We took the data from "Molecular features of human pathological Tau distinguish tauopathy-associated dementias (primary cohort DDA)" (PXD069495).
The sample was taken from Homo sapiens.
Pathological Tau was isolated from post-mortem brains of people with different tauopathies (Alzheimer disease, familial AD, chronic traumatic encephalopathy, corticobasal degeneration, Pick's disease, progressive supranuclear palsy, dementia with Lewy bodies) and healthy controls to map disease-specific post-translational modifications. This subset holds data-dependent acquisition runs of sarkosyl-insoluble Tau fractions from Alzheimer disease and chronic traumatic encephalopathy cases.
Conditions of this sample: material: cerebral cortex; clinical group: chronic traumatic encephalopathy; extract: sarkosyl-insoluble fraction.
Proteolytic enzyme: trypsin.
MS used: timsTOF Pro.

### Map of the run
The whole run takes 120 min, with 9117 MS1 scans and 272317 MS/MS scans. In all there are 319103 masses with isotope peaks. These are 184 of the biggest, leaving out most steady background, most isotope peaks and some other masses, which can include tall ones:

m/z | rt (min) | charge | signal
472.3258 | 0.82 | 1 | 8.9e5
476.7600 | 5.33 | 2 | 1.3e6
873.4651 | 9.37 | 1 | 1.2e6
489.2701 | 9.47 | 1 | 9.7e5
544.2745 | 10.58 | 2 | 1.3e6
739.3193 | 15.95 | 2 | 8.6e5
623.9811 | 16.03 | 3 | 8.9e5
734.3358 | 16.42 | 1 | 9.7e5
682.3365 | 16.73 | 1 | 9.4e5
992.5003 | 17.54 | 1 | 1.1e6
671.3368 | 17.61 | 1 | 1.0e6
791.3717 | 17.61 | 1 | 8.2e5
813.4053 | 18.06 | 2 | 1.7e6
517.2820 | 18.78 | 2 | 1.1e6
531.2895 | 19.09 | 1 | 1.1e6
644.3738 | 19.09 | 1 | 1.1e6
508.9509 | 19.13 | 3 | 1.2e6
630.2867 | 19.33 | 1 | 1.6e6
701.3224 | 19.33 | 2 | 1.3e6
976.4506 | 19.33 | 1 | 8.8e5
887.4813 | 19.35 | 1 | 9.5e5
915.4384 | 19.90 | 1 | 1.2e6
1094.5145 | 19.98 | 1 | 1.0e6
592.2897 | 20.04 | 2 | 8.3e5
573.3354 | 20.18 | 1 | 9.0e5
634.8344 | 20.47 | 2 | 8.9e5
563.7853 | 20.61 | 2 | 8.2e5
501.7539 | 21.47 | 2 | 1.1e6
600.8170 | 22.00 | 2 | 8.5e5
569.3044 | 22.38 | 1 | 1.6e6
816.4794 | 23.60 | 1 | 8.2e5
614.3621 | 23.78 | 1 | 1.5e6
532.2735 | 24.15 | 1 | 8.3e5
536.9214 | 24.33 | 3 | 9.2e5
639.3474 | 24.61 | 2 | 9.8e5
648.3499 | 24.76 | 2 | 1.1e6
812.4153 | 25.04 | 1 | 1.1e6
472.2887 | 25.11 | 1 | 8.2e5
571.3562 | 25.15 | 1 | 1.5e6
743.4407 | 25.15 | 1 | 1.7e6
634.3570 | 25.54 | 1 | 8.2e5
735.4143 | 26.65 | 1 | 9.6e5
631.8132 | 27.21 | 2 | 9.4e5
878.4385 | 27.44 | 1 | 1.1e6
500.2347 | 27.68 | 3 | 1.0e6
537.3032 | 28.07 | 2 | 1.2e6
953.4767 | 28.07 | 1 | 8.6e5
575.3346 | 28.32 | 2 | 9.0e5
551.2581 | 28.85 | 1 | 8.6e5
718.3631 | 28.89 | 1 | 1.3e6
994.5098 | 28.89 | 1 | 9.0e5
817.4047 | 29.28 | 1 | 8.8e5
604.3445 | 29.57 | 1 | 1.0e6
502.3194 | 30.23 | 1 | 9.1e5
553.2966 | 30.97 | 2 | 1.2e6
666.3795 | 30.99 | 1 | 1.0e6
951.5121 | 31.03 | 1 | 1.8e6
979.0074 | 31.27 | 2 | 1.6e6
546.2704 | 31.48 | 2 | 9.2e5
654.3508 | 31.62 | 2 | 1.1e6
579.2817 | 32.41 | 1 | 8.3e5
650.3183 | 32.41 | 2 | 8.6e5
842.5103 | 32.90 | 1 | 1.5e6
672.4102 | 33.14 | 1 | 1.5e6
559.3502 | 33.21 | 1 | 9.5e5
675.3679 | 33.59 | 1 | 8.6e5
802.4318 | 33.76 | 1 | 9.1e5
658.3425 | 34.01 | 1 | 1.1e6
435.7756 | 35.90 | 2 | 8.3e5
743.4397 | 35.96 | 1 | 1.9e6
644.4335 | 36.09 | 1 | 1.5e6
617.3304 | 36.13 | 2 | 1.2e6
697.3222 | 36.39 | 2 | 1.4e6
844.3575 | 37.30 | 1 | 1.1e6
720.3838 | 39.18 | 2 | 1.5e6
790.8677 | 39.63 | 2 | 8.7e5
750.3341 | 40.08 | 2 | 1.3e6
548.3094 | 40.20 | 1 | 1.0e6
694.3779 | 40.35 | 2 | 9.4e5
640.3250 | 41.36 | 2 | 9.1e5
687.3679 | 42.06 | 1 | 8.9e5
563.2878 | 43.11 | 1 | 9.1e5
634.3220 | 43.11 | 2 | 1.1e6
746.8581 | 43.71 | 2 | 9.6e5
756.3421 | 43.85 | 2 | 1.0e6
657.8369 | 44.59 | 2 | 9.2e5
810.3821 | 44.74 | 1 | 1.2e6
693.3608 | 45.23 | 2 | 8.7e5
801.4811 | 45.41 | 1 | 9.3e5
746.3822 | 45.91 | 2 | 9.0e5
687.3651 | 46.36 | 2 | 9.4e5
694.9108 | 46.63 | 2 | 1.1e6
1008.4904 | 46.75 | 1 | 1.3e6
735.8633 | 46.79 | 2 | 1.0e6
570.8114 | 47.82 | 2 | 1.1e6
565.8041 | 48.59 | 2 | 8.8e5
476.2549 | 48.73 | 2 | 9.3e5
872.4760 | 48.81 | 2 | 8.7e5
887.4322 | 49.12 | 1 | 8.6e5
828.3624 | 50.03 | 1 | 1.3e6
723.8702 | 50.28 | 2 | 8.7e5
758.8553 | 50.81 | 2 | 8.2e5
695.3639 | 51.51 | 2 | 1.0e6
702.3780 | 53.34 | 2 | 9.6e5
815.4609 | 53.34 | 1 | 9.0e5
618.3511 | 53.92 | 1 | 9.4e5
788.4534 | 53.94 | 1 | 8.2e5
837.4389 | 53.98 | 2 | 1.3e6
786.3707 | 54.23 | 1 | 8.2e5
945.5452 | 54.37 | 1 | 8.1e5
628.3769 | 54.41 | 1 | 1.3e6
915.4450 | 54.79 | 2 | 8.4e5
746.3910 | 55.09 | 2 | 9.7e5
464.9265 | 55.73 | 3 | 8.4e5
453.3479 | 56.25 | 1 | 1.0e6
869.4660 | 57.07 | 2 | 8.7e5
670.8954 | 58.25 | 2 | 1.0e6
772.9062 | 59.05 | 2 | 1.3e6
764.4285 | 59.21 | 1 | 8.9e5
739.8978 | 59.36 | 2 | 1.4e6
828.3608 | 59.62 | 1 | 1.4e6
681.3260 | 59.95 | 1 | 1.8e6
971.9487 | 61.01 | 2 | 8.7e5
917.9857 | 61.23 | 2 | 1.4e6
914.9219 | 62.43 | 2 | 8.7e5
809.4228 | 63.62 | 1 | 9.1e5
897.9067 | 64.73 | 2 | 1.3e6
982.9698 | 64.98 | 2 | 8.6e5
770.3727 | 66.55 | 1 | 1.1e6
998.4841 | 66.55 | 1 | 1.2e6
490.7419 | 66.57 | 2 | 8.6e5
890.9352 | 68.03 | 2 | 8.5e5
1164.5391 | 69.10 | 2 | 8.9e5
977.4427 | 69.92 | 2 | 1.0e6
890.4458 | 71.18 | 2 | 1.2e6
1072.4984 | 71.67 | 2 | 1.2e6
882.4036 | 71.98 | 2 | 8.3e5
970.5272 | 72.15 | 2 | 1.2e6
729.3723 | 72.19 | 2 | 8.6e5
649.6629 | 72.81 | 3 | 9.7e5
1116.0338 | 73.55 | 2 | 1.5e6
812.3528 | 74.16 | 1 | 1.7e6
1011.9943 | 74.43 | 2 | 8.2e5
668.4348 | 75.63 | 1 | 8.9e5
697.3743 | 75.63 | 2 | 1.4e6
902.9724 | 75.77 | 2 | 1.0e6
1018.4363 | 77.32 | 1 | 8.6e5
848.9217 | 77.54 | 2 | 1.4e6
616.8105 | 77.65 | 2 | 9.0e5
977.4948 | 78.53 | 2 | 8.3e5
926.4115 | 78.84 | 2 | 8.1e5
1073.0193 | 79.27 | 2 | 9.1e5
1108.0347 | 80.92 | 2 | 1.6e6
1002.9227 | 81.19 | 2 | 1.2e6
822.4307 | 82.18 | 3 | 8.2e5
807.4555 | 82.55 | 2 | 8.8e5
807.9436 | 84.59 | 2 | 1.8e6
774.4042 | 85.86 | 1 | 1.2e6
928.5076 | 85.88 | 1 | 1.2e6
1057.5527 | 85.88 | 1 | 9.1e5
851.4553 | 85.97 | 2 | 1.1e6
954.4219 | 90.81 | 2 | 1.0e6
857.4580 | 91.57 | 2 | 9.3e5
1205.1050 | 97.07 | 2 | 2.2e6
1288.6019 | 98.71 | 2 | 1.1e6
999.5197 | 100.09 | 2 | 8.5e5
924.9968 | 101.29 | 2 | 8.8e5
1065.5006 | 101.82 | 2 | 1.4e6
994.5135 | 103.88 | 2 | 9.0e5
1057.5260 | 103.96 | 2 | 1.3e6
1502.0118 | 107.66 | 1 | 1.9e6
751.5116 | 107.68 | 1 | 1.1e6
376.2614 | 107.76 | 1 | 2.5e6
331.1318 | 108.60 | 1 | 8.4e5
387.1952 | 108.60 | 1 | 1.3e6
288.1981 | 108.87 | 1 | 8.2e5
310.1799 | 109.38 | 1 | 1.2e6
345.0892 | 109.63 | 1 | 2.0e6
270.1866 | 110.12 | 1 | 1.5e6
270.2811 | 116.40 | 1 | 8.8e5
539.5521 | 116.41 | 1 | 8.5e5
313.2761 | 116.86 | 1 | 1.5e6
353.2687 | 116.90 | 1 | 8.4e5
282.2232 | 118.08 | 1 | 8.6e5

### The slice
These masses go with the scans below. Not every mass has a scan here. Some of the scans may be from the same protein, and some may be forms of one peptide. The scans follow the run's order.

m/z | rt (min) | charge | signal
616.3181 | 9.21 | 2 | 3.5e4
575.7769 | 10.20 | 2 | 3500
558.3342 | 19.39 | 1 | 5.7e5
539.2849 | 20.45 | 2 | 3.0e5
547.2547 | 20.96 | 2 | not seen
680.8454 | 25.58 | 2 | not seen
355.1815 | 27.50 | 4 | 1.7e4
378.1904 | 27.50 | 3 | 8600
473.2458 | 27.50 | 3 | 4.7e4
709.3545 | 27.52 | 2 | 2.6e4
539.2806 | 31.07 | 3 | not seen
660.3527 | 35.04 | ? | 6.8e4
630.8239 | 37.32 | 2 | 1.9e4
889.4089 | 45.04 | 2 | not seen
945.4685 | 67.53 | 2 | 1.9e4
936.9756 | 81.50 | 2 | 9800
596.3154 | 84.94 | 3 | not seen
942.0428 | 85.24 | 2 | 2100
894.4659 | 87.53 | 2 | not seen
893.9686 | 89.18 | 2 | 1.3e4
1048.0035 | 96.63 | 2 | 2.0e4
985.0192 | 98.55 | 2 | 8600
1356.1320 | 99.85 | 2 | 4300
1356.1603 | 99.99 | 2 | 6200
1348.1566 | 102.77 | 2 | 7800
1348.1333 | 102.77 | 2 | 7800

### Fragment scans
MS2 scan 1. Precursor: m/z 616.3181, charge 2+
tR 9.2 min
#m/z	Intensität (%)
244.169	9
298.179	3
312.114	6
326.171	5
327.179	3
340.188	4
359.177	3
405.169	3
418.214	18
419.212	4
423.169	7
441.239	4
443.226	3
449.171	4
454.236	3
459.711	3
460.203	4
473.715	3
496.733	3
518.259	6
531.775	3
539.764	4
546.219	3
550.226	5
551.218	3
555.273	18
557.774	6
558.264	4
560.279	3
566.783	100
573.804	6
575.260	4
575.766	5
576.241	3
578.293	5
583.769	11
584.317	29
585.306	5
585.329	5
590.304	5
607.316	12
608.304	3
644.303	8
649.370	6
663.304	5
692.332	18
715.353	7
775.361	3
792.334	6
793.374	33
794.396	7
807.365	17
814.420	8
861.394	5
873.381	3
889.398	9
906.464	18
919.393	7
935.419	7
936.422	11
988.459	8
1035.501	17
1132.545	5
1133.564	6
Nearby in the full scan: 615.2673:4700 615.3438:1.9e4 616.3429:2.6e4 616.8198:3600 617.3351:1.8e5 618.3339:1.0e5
Peak labels: 244.17 (y2), 298.18 (a3), 312.11 (HC(pam) internal), 326.17 (b3), 340.19 (PEI internal), 418.21 (y3), 449.17 (HHC(pam) internal), 518.26 (y8^2+), 555.27 (y4), 557.77 (y9-H2O^2+), 558.26 (y9-NH3^2+), 566.78 (y9^2+), 578.29 (PEITH internal), 607.32 (precursor-H2O^2+), 692.33 (y5), 715.35 (PEITHH internal), 775.36 (y6-H2O), 793.37 (y6), 814.42 (b7), 906.46 (y7), 988.46 (b8), 1035.50 (y8), 1132.55 (y9)
Sequence: VPEITHHC(pam)PK
Estimated probability: 0.99
Source protein: Cell division control protein 42 homolog (CDC42, P60953)

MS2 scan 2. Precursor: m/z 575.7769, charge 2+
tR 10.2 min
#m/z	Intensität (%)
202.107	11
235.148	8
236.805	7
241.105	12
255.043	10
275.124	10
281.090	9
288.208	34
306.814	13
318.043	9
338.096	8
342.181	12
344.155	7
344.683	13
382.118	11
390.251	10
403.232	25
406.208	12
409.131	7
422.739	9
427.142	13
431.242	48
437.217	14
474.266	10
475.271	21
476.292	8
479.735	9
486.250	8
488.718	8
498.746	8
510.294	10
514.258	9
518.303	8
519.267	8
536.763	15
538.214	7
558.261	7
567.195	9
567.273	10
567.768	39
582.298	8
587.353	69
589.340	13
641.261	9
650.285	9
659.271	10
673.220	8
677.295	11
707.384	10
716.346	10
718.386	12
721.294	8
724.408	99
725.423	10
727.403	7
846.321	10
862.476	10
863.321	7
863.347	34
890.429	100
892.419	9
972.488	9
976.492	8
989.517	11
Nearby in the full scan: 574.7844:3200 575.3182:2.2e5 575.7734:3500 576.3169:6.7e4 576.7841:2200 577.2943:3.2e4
Peak labels: 288.21 (y2), 403.23 (y3), 409.13 (b3-H2O), 427.14 (b3), 431.24 (y7^2+), 437.22 (HIAD internal), 474.27 (y4), 488.72 (b8^2+), 587.35 (y5), 659.27 (b5-H2O), 677.30 (b5), 707.38 (y6-NH3), 724.41 (y6), 863.35 (b7), 976.49 (y8)
Sequence: C(pam)DHHIADLR
Estimated probability: 0.99
Source protein: Growth arrest-specific protein 7 (GAS7, O60861)

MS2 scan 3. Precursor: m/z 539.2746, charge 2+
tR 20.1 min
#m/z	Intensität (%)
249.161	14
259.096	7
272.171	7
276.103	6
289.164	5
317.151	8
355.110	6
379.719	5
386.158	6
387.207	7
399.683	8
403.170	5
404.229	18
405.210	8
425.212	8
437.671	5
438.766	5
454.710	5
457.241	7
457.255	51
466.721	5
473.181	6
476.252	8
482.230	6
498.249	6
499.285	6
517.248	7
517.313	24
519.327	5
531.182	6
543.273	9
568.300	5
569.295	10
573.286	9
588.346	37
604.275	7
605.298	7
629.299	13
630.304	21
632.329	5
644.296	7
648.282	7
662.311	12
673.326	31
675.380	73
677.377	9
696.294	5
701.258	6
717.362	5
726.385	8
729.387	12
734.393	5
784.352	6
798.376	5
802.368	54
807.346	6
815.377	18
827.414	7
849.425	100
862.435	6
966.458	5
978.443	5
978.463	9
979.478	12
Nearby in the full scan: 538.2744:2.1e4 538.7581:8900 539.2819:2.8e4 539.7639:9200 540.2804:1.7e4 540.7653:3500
Peak labels: 403.17 (b3), 404.23 (y3), 425.21 (y7^2+), 517.31 (y4), 588.35 (y5), 675.38 (y6), 849.43 (y7), 978.46 (y8)
Sequence: VEC(pam)SALTQR
Estimated probability: 0.99
Source protein: a variant or close relative of Cell division control protein 42 homolog (CDC42, P60953)

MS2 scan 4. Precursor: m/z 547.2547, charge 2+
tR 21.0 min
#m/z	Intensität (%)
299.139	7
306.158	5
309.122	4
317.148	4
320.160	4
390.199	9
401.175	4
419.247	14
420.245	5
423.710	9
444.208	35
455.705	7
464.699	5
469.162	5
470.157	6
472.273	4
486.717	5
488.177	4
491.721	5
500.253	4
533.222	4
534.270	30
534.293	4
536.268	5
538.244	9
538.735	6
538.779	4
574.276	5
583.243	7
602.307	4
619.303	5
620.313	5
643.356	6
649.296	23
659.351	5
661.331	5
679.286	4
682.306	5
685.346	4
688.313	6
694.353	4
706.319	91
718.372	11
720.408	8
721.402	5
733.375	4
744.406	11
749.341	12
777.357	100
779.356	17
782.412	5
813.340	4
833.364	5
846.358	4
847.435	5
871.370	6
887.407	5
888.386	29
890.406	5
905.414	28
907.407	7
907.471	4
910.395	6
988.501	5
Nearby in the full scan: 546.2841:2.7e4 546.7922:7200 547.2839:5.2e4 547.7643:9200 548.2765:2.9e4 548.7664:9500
Peak labels: 299.14 (b3-H2O), 306.16 (y2), 317.15 (b3), 419.25 (y3), 444.21 (y8-H2O^2+), 534.27 (y4), 538.24 (precursor-H2O^2+), 538.74 (precursor-NH3^2+), 649.30 (y5), 688.31 (y6-H2O), 706.32 (y6), 777.36 (y7), 887.41 (y8-H2O), 888.39 (y8-NH3), 905.41 (y8)
Sequence: STQAGDDLMR
Estimated probability: 0.99
Source protein: Growth arrest-specific protein 7 (GAS7, O60861)

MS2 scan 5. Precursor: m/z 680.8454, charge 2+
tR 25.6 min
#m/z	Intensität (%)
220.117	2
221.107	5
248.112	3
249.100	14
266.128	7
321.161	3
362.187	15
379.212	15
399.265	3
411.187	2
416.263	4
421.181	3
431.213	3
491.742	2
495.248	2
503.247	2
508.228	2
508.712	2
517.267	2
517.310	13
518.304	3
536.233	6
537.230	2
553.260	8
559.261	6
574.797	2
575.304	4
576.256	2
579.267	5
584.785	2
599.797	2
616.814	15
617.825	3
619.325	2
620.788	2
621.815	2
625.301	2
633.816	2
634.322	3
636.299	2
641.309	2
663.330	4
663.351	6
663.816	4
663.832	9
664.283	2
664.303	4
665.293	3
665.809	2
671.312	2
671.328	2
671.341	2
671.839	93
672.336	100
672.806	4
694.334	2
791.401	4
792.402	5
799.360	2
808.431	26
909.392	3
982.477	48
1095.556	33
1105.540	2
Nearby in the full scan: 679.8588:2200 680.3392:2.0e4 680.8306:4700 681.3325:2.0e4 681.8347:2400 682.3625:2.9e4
Peak labels: 248.11 (b2-H2O), 249.10 (b2-NH3), 266.13 (b2), 362.19 (b3-NH3), 379.21 (b3), 416.26 (y3), 491.74 (y7^2+), 517.31 (y4), 536.23 (b4-NH3), 553.26 (b4), 584.79 (b9-H2O^2+), 616.81 (y9^2+), 663.35 (y5-NH3), 664.28 (b5-NH3), 671.84 (precursor-H2O^2+), 672.34 (precursor-NH3^2+), 791.40 (y6-NH3), 808.43 (y6), 982.48 (y7), 1095.56 (y8)
Sequence: QHLC(pam)QYTQLR
Estimated probability: 0.99
Source protein: Growth arrest-specific protein 7 (GAS7, O60861)

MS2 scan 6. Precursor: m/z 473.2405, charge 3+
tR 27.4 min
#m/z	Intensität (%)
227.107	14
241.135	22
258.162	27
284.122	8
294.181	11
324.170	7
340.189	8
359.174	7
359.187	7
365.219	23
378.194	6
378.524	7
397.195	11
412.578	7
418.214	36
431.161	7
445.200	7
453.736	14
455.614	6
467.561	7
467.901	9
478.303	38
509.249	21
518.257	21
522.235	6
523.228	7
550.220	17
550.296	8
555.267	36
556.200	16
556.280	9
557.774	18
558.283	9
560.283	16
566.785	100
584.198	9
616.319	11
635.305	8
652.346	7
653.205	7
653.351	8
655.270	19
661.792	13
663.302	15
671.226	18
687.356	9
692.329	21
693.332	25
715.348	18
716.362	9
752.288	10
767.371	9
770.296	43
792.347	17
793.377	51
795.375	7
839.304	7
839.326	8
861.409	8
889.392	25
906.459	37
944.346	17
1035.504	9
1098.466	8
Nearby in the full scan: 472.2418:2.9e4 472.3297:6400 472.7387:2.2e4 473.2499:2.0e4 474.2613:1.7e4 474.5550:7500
Relative to scan 1, the neutral mass is about 186.08 Da heavier. Recurring here: that scan's y3, y4, y5, y6, y7, y8, y8^2+ and y9^2+.
Peak labels: 258.16 (a2), 340.19 (PEI internal), 378.19 (y9^3+), 378.52 (y9^3+ 13C), 397.20 (y6^2+), 418.21 (y3), 453.74 (y7^2+), 467.56 (precursor-NH3^3+), 509.25 (y8-H2O^2+), 518.26 (y8^2+), 550.22 (THHC(pam) internal), 555.27 (y4), 557.77 (y9-H2O^2+), 566.79 (y9^2+), 616.32 (y10^2+), 692.33 (y5), 793.38 (y6), 906.46 (y7), 1035.50 (y8)
Sequence: WVPEITHHC(pam)PK
Estimated probability: 0.99
Source protein: Cell division control protein 42 homolog (CDC42, P60953)

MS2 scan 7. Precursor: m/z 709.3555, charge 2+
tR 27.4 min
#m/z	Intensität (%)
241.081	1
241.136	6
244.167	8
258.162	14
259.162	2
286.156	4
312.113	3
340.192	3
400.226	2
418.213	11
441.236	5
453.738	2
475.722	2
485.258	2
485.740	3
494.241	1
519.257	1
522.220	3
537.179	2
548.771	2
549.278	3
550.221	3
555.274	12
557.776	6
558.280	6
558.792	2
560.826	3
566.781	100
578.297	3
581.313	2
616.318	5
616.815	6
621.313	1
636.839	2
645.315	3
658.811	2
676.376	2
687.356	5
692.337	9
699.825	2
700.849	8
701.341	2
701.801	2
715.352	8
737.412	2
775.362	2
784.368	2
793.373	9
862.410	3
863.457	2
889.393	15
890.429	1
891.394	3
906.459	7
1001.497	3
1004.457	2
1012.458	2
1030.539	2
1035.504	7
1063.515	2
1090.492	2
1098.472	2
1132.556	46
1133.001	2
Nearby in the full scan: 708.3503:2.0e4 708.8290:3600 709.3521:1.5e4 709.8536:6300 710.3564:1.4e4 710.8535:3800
The same neutral mass as scan 6, in a different charge state and at about the same time. Recurring here: that scan's y4, y5, y6, y7, y7^2+, y8, y9^2+ and y10^2+.
Peak labels: 244.17 (y2), 258.16 (a2), 286.16 (b2), 312.11 (HC(pam) internal), 418.21 (y3), 441.24 (PEIT internal), 453.74 (y7^2+), 494.24 (b4-H2O), 550.22 (THHC(pam) internal), 555.27 (y4), 557.78 (y9-H2O^2+), 558.28 (y9-H2O^2+ 13C), 566.78 (y9^2+), 578.30 (PEITH internal), 616.32 (y10^2+), 616.82 (y10^2+ 13C), 692.34 (y5), 700.85 (precursor-NH3^2+), 715.35 (PEITHH internal), 775.36 (y6-H2O), 793.37 (y6), 863.46 (b7), 906.46 (y7), 1035.50 (y8), 1132.56 (y9)
Sequence: WVPEITHHC(pam)PK
Estimated probability: 0.99
Source protein: Cell division control protein 42 homolog (CDC42, P60953)

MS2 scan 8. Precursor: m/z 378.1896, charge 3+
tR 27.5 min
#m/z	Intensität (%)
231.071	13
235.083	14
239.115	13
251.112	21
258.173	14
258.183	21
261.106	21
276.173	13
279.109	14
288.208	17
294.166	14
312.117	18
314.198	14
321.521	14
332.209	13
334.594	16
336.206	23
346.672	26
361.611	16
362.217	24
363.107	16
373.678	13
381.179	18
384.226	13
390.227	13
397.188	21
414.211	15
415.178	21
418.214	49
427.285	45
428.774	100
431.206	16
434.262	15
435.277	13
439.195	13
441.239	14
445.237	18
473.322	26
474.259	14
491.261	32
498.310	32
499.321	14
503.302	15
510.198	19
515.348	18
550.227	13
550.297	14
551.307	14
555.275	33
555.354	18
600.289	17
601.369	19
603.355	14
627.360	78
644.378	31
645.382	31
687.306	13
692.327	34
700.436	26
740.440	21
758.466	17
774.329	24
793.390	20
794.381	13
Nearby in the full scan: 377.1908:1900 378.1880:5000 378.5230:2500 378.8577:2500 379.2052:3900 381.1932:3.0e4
Peak labels: nothing assigned
Sequence: not identified

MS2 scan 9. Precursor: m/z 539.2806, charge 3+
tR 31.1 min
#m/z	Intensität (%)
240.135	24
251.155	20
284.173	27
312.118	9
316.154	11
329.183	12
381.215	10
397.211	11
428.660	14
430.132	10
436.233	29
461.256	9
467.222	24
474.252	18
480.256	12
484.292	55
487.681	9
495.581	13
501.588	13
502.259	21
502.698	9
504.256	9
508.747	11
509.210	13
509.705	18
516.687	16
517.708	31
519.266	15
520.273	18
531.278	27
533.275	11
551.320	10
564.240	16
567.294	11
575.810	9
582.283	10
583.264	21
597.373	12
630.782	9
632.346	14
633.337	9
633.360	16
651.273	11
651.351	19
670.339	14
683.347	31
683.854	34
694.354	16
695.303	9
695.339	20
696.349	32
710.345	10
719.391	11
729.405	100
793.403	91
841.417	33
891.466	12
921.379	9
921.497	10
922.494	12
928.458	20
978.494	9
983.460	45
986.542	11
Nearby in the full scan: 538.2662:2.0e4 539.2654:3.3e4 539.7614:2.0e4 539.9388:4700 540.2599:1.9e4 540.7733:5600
Peak labels: 251.16 (b2), 316.15 (SEV internal), 397.21 (y6^2+), 436.23 (y3), 461.26 (y7^2+), 467.22 (b4), 501.59 (y12^3+), 519.27 (y4-CH4SO), 533.28 (precursor-H2O^3+), 582.28 (b10-NH3^2+), 583.26 (y4), 651.35 (y11-CH4SO^2+), 683.35 (y11^2+), 683.85 (y11^2+ 13C), 695.34 (b6), 696.35 (y5), 729.41 (y6-CH4SO), 793.40 (y6), 921.50 (y7), 986.54 (y8-CH4SO)
Sequence: LHSEVEKPLM(ox)NFR
Estimated probability: 0.99
Source protein: Growth arrest-specific protein 7 (GAS7, O60861)

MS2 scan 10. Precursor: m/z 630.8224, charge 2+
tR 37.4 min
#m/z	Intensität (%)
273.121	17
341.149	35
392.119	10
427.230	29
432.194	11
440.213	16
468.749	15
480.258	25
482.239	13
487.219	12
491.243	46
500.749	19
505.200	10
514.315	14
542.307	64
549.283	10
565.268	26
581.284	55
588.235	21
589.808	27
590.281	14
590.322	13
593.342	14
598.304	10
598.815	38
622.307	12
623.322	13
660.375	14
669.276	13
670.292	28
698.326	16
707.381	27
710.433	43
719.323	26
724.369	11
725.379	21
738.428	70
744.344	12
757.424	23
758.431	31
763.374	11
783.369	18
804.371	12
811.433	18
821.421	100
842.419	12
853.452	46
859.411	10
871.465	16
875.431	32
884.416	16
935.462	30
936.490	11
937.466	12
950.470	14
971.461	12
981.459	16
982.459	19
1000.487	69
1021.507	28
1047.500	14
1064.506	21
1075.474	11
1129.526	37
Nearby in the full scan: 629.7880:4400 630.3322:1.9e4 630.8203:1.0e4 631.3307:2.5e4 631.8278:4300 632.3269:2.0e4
Peak labels: 273.12 (b3), 427.23 (b8^2+), 500.75 (b9^2+), 505.20 (y4-H2O), 542.31 (b5), 565.27 (b10^2+), 588.24 (PVDM(ox)E internal), 598.82 (precursor-CH4SO^2+), 622.31 (precursor-NH3^2+), 710.43 (a7), 719.32 (y6), 738.43 (b7), 811.43 (y7-CH4SO), 853.45 (b8), 875.43 (y7), 936.49 (b9-CH4SO), 1000.49 (b9), 1129.53 (b10)
Sequence: TGNIRPVDM(ox)EI
Estimated probability: 0.99
Source protein: Growth arrest-specific protein 7 (GAS7, O60861)

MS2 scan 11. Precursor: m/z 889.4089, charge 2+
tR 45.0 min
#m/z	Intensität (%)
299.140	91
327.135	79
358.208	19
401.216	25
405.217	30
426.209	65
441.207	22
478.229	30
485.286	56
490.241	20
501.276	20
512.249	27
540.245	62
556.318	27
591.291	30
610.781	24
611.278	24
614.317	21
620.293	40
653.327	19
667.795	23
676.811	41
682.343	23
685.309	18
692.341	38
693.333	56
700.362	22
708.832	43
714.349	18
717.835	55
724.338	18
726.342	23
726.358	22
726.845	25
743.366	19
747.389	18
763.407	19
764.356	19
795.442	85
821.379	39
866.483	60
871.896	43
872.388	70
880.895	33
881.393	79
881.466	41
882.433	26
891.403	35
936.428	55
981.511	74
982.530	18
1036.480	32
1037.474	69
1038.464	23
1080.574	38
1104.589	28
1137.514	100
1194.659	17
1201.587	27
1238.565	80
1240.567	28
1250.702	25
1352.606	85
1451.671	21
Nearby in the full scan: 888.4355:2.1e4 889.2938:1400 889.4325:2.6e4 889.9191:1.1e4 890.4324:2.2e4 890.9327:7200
Peak labels: 299.14 (a2), 327.14 (b2), 426.21 (b3), 478.23 (YVNT internal), 490.24 (y3), 512.25 (a4), 540.25 (b4), 591.29 (y4), 610.78 (y10-H2O^2+), 611.28 (y10-NH3^2+), 667.80 (y11-H2O^2+), 676.81 (y11^2+), 692.34 (y5), 717.84 (y12-NH3^2+), 724.34 (b6-H2O), 726.34 (y12^2+), 726.85 (y12^2+ 13C), 821.38 (y6), 880.90 (precursor-NH3^2+), 1036.48 (y8), 1137.51 (y9), 1238.57 (y10), 1352.61 (y11), 1451.67 (y12)
Sequence: YYVNTTTNETTWER
Estimated probability: 0.99
Source protein: Growth arrest-specific protein 7 (GAS7, O60861)

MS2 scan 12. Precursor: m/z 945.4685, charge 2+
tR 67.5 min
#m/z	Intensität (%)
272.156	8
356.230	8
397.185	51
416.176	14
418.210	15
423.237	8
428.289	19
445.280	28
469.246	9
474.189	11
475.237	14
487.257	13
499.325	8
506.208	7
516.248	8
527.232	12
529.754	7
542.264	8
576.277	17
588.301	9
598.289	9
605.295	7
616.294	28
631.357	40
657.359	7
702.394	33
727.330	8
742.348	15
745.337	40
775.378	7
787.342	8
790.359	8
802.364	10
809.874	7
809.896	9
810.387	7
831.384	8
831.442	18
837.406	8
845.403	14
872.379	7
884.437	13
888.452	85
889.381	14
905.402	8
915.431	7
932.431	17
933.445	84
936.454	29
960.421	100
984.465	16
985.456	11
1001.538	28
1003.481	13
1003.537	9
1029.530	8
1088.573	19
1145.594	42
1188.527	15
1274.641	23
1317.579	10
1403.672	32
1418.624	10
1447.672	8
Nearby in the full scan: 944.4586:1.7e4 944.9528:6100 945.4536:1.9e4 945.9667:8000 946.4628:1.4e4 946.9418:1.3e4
Peak labels: 272.16 (b3), 356.23 (y3-H2O), 416.18 (ASQE internal), 445.28 (y4), 469.25 (b5-H2O), 487.26 (b5), 588.30 (a6), 598.29 (b6-H2O), 616.29 (b6), 631.36 (y5), 702.39 (y6), 727.33 (b7-H2O), 745.34 (b7), 802.36 (b8), 809.90 (y15^2+), 831.44 (y7), 845.40 (y16^2+), 872.38 (b9-NH3), 888.45 (y8), 889.38 (b9), 936.45 (precursor-H2O^2+), 984.47 (b10-H2O), 985.46 (b10-NH3), 1001.54 (y9), 1088.57 (y10), 1145.59 (y11), 1188.53 (b12), 1274.64 (y12), 1403.67 (y13)
Sequence: SLASQEEGSLGEAWAQVK
Estimated probability: 0.99
Source protein: Growth arrest-specific protein 7 (GAS7, O60861)

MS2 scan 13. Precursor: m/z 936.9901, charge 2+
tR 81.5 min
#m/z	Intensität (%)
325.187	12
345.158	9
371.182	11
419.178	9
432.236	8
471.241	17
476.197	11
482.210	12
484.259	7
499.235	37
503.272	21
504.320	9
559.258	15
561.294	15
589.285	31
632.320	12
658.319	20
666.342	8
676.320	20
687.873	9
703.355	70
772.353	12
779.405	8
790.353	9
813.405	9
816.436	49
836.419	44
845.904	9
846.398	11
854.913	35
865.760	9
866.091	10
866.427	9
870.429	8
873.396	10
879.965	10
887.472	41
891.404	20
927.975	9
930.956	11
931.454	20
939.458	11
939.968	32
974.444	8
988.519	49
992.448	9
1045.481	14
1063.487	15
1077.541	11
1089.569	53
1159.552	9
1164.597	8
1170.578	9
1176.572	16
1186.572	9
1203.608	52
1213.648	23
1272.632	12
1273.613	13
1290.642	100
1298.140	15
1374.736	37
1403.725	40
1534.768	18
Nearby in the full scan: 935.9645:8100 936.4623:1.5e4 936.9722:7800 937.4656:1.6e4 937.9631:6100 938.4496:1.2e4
Peak labels: 325.19 (b3), 471.24 (a4), 482.21 (b4-NH3), 499.24 (b4), 687.87 (y12^2+), 779.41 (y6), 879.97 (y15^2+), 927.98 (precursor-H2O^2+), 1077.54 (b10-NH3), 1089.57 (y9-H2O), 1164.60 (y10), 1374.74 (y12), 1534.77 (b14-NH3)
Sequence: NPLC(pam)PLGQTVQSELFR
Estimated probability: 0.90
Source protein: Trafficking protein particle complex subunit 1 (TRAPPC1, Q9Y5R8)

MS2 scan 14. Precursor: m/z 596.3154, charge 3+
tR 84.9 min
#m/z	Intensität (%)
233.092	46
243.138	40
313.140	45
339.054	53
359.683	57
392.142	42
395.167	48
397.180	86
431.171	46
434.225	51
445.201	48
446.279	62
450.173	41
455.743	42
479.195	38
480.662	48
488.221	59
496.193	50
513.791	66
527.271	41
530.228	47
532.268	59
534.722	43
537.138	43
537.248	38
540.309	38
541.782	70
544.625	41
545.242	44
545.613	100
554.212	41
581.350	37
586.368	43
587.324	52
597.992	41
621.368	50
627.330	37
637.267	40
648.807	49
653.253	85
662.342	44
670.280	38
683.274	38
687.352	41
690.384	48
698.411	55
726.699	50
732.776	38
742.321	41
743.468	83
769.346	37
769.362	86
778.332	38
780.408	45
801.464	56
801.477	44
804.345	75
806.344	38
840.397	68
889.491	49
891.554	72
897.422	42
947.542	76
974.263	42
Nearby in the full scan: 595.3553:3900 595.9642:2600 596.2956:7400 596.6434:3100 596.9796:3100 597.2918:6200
Peak labels: 653.25 (b7-NH3), 670.28 (b7), 743.47 (y6), 769.35 (b8), 840.40 (b9), 897.42 (b10), 947.54 (y8)
Sequence: DPQGNGTVAGFELLLQK
Estimated probability: 0.90
Source protein: Growth arrest-specific protein 7 (GAS7, O60861)

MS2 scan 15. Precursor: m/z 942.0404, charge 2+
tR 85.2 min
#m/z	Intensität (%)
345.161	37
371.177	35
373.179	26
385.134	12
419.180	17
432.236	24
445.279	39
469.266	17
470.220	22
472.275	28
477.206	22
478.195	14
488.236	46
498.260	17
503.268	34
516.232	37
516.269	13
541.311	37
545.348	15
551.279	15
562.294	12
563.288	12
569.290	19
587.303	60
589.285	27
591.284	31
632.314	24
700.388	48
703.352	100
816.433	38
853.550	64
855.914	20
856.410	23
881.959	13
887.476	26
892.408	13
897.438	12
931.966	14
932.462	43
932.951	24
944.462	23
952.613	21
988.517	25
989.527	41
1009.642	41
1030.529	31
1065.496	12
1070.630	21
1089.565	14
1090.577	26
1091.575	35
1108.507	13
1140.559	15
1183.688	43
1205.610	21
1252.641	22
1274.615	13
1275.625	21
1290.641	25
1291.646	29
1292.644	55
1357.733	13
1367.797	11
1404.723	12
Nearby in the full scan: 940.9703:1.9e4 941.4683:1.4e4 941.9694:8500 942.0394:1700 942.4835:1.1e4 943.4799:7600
Peak labels: 345.16 (LC(pam)G internal), 445.28 (y4), 498.26 (b5-H2O), 516.27 (b5), 569.29 (b6-H2O), 587.30 (b6), 700.39 (b7), 853.55 (y8), 856.41 (b8-H2O), 952.61 (y9), 1009.64 (y10), 1030.53 (b10), 1183.69 (y11), 1367.80 (y13)
Sequence: VVTSEALC(pam)GVPVLVLANK
Estimated probability: 0.90
Source protein: ADP-ribosylation factor-related protein 1 (ARFRP1, Q13795)

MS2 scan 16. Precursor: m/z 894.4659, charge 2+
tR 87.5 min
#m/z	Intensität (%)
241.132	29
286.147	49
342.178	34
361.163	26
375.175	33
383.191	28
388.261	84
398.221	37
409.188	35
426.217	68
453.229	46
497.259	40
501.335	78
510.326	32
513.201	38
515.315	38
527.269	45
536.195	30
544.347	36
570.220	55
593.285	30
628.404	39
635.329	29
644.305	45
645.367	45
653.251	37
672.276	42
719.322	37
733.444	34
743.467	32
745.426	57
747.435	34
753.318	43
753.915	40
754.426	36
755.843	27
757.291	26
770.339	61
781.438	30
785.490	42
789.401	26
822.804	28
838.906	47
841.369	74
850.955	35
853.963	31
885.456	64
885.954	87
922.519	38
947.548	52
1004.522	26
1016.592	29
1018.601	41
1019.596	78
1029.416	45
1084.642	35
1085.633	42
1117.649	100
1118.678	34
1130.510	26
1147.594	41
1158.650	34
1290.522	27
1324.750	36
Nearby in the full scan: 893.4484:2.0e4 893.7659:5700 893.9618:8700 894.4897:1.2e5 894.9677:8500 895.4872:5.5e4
Compared with scan 14, this peptide measures about 0.99 Da heavier. Shared peaks include scan 14's y6 and y8. Moved by the same mass: that scan's b8 to 770.34.
Peak labels: 388.26 (y3), 501.34 (y4), 513.20 (b5), 570.22 (b6), 653.25 (b7-H2O), 743.47 (y6), 753.32 (b8-NH3), 770.34 (b8), 841.37 (b9), 885.46 (precursor-H2O^2+), 885.95 (precursor-NH3^2+), 947.55 (y8), 1018.60 (y9), 1117.65 (y10)
Sequence: DPQGN(deam)GTVAGFELLLQK
Estimated probability: 0.95
Source protein: Growth arrest-specific protein 7 (GAS7, O60861)

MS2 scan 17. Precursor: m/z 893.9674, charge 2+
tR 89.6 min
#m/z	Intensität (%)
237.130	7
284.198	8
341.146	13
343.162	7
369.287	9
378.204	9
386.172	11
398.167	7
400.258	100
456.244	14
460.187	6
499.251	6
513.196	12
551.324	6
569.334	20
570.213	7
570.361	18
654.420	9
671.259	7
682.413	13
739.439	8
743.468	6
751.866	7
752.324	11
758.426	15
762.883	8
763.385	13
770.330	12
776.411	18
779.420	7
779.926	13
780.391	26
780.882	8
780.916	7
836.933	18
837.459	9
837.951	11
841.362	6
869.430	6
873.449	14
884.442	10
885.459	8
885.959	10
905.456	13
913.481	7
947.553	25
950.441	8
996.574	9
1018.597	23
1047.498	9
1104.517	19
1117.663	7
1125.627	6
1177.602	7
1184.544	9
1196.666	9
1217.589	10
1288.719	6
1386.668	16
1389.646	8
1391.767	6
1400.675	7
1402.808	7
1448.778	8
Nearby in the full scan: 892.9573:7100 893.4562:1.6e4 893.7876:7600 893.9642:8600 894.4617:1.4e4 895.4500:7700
Compared with scan 16, the neutral mass is about 1.00 Da lighter. Shared peaks include that scan's y6, y8, y9 and y10.
Peak labels: 341.15 (b3), 398.17 (b4), 743.47 (y6), 752.32 (b8-NH3), 779.42 (y15-NH3^2+), 885.46 (precursor-NH3^2+), 885.96 (precursor-NH3^2+ 13C), 947.55 (y8), 1018.60 (y9), 1117.66 (y10)
Sequence: DPQGNGTVAGFELLLQK
Estimated probability: 0.90
Source protein: Growth arrest-specific protein 7 (GAS7, O60861)

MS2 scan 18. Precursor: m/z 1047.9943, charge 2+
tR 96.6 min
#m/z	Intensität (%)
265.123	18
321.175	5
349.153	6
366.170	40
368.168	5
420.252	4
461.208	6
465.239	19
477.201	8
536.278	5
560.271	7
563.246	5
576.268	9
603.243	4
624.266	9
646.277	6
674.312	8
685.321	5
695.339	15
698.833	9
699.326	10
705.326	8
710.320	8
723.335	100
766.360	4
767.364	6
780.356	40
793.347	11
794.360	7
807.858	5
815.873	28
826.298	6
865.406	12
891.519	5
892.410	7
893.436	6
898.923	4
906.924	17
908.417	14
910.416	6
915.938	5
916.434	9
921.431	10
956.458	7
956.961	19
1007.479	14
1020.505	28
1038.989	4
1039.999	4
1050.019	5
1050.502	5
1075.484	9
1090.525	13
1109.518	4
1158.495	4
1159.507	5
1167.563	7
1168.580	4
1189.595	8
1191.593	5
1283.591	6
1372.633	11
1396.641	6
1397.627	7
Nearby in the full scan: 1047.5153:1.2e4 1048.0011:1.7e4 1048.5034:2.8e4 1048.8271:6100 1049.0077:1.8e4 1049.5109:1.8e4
Peak labels: 265.12 (y2), 349.15 (NYA internal), 366.17 (y3), 461.21 (b4), 465.24 (y4), 477.20 (PSEY internal), 536.28 (y5), 560.27 (PTVFD internal), 576.27 (PSEYV internal), 624.27 (b5), 674.31 (PTVFDN internal), 695.34 (a6), 699.33 (y6), 705.33 (b6-H2O), 723.34 (b6), 893.44 (a8), 921.43 (b8), 1020.51 (b9), 1038.99 (precursor-H2O^2+), 1075.48 (y9), 1167.56 (b10), 1372.63 (y12), 1396.64 (b12)
Sequence: FPSEYVPTVFDNYAVTVM(ox)
Estimated probability: 0.99
Source protein: Cell division control protein 42 homolog (CDC42, P60953)

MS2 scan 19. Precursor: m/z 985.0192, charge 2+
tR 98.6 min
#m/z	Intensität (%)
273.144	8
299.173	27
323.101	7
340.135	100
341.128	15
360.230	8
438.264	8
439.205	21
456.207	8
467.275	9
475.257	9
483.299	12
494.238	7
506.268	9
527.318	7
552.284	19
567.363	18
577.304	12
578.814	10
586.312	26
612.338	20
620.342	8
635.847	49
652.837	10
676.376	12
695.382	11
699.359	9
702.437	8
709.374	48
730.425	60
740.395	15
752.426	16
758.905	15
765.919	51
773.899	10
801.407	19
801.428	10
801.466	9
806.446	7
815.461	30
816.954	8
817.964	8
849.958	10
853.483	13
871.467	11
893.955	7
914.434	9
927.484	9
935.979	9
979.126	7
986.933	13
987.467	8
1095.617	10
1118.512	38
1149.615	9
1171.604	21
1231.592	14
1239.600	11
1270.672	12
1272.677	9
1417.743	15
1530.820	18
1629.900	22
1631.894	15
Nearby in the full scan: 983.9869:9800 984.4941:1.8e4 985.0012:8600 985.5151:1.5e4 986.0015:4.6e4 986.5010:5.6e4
Peak labels: 340.14 (y2), 360.23 (VFL internal), 439.21 (y3), 475.26 (DVFL internal), 552.28 (y4), 567.36 (b5), 577.30 (b10-H2O^2+), 586.31 (b10^2+), 635.85 (b11^2+), 699.36 (y5), 709.37 (b12^2+), 730.43 (b6), 765.92 (b13^2+), 806.45 (b14-H2O^2+), 815.46 (b14^2+), 893.96 (b15-NH3^2+), 1171.60 (b10), 1239.60 (y10), 1270.67 (b11), 1417.74 (b12), 1530.82 (b13), 1629.90 (b14)
Sequence: LRPLSYPQTDVFLVC(pam)F
Estimated probability: 0.90
Source protein: Cell division control protein 42 homolog (CDC42, P60953)

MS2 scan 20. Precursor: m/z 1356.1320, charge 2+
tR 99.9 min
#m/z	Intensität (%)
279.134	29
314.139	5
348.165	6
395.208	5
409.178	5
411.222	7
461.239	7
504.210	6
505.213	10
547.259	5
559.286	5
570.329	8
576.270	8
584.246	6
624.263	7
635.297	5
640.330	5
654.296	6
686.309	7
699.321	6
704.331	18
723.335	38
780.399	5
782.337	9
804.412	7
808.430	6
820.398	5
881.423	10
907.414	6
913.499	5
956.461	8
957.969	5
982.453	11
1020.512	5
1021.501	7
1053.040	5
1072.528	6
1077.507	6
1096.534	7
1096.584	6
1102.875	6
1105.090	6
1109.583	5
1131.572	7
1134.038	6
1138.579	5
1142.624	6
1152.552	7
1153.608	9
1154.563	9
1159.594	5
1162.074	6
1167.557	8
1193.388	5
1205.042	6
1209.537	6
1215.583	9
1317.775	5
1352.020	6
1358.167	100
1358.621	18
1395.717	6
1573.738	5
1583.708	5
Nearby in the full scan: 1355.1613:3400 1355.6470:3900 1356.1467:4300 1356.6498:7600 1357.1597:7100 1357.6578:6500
Relative to scan 18, the neutral mass is about 616.28 Da heavier. Shared peaks include that scan's b5, b6, b9 and b10. Shifted by that mass: that scan's y3 to 982.45 (y9 here), y5 to 1152.55 (y11 here).
Peak labels: 279.13 (y2), 461.24 (YVPT internal), 504.21 (y5-H2O), 624.26 (b5), 635.30 (y6), 723.34 (b6), 782.34 (y7), 820.40 (b7), 881.42 (y8), 982.45 (y9), 1020.51 (b9), 1152.55 (y11), 1167.56 (b10)
Sequence: FPSEYVPTVFDNYAVTVM(ox)IGGEPY
Estimated probability: 0.90
Source protein: Cell division control protein 42 homolog (CDC42, P60953)

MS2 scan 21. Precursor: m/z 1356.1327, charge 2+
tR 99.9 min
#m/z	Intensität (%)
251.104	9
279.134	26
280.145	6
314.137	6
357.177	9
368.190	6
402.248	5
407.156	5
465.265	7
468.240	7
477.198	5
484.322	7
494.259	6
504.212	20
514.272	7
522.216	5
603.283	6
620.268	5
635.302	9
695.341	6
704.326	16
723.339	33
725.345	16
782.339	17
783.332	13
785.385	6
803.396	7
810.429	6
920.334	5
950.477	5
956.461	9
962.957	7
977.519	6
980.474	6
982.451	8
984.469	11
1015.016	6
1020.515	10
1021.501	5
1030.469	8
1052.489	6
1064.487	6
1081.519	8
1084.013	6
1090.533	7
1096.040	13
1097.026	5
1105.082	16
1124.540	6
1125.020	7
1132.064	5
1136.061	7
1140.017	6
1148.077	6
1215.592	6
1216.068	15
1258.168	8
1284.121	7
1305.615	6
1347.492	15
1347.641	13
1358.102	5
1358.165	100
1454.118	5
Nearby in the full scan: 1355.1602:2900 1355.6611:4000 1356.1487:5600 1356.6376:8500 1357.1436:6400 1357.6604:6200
Same precursor as scan 20 and at about the same time. Shared peaks include that scan's b6, b9, y2, y6, y7 and y9.
Peak labels: 279.13 (y2), 314.14 (PSE internal), 357.18 (IGGE internal), 477.20 (PSEY internal), 504.21 (y5-H2O), 522.22 (y5), 635.30 (y6), 695.34 (a6), 723.34 (b6), 782.34 (y7), 982.45 (y9), 1020.52 (b9), 1081.52 (y10)
Sequence: FPSEYVPTVFDNYAVTVM(ox)IGGEPY
Estimated probability: 0.90
Source protein: Cell division control protein 42 homolog (CDC42, P60953)

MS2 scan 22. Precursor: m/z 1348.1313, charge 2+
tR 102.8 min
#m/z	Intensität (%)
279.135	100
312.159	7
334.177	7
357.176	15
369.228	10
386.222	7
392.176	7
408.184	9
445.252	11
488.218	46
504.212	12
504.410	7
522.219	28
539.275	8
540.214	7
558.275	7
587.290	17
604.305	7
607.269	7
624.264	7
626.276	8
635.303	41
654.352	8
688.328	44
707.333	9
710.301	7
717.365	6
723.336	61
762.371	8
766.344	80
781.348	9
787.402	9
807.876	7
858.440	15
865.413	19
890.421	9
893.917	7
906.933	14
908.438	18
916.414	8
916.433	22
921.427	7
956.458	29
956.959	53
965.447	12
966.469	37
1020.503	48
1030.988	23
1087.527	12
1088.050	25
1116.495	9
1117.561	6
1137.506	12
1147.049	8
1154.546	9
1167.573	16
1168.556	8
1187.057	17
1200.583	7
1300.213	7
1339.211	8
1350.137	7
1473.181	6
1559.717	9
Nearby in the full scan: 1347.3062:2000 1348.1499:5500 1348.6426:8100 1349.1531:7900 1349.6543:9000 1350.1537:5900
Compared with scan 20, this peptide measures about 16.00 Da lighter. The peaks in common include scan 20's b5, b6, b9, b10, y2 and y6. Moved by the same mass: that scan's y7 to 766.34, y8 to 865.41, y9 to 966.47.
Peak labels: 279.14 (y2), 334.18 (YAV internal), 357.18 (IGGE internal), 445.25 (TVMI internal), 504.21 (y5-H2O), 522.22 (y5), 624.26 (b5), 635.30 (y6), 723.34 (b6), 766.34 (y7), 865.41 (y8), 921.43 (b8), 966.47 (y9), 1020.50 (b9), 1167.57 (b10), 1559.72 (b13)
Sequence: FPSEYVPTVFDNYAVTVMIGGEPY
Estimated probability: 0.99
Source protein: Cell division control protein 42 homolog (CDC42, P60953)

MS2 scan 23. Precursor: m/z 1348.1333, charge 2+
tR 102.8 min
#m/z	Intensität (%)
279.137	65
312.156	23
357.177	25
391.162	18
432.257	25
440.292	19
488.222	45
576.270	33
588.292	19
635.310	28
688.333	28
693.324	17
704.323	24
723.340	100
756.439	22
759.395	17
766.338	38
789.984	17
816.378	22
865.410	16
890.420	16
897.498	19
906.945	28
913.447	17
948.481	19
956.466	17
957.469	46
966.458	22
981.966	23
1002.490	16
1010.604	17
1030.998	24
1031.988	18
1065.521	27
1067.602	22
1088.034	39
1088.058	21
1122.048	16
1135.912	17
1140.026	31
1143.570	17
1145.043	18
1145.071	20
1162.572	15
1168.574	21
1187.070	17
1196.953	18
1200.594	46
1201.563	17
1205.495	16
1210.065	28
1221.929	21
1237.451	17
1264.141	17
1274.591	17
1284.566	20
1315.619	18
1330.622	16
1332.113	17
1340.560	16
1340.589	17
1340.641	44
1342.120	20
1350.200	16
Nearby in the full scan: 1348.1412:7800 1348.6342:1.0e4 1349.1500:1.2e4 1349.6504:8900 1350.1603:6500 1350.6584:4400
Same precursor as scan 22 and at about the same time. Shared peaks include that scan's b6, y2, y6, y7, y8 and y9.
Peak labels: 279.14 (y2), 357.18 (IGGE internal), 635.31 (y6), 723.34 (b6), 766.34 (y7), 865.41 (y8), 966.46 (y9), 1002.49 (b9-H2O), 1065.52 (y10)
Sequence: FPSEYVPTVFDNYAVTVMIGGEPY
Estimated probability: 0.90
Source protein: Cell division control protein 42 homolog (CDC42, P60953)

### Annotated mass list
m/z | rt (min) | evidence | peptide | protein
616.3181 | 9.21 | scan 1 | VPEITHHC(pam)PK | CDC42
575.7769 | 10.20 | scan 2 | C(pam)DHHIADLR | GAS7
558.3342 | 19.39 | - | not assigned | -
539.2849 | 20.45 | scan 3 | VEC(pam)SALTQR | a variant or close relative of CDC42
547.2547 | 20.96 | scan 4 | STQAGDDLMR | GAS7
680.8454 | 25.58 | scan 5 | QHLC(pam)QYTQLR | GAS7
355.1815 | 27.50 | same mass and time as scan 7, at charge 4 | WVPEITHHC(pam)PK | CDC42
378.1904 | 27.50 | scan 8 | not assigned | -
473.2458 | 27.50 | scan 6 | WVPEITHHC(pam)PK | CDC42
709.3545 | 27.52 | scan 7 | WVPEITHHC(pam)PK | CDC42
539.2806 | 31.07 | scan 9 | LHSEVEKPLM(ox)NFR | GAS7
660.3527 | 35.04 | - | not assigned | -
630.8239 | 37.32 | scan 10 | TGNIRPVDM(ox)EI | GAS7
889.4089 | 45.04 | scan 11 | YYVNTTTNETTWER | GAS7
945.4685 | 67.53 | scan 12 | SLASQEEGSLGEAWAQVK | GAS7
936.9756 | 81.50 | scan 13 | NPLC(pam)PLGQTVQSELFR | TRAPPC1
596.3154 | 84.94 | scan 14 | DPQGNGTVAGFELLLQK | GAS7
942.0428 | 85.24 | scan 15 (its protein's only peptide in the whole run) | VVTSEALC(pam)GVPVLVLANK | ARFRP1 (rests on one peptide)
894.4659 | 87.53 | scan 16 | DPQGN(deam)GTVAGFELLLQK | GAS7
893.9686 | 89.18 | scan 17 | DPQGNGTVAGFELLLQK | GAS7
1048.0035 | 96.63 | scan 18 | FPSEYVPTVFDNYAVTVM(ox) | CDC42
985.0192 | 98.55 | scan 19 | LRPLSYPQTDVFLVC(pam)F | CDC42
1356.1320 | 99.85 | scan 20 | FPSEYVPTVFDNYAVTVM(ox)IGGEPY | CDC42
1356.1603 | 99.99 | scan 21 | FPSEYVPTVFDNYAVTVM(ox)IGGEPY | CDC42
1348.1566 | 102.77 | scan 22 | FPSEYVPTVFDNYAVTVMIGGEPY | CDC42
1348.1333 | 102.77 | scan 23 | FPSEYVPTVFDNYAVTVMIGGEPY | CDC42

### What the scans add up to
- Scans 1, 3, 6, 7, 18, 19, 20, 21, 22 and 23: 6 peptides of Cell division control protein 42 homolog (CDC42, P60953) or of its close relatives.
- Scans 2, 4, 5, 9, 10, 11, 12, 14, 16 and 17: 8 peptides of Growth arrest-specific protein 7 (GAS7, O60861). These scans cover residues 94-107, 210-226, 262-279, 296-308, 318-326, 376-385, 421-430 and 466-476 of its 476 residues.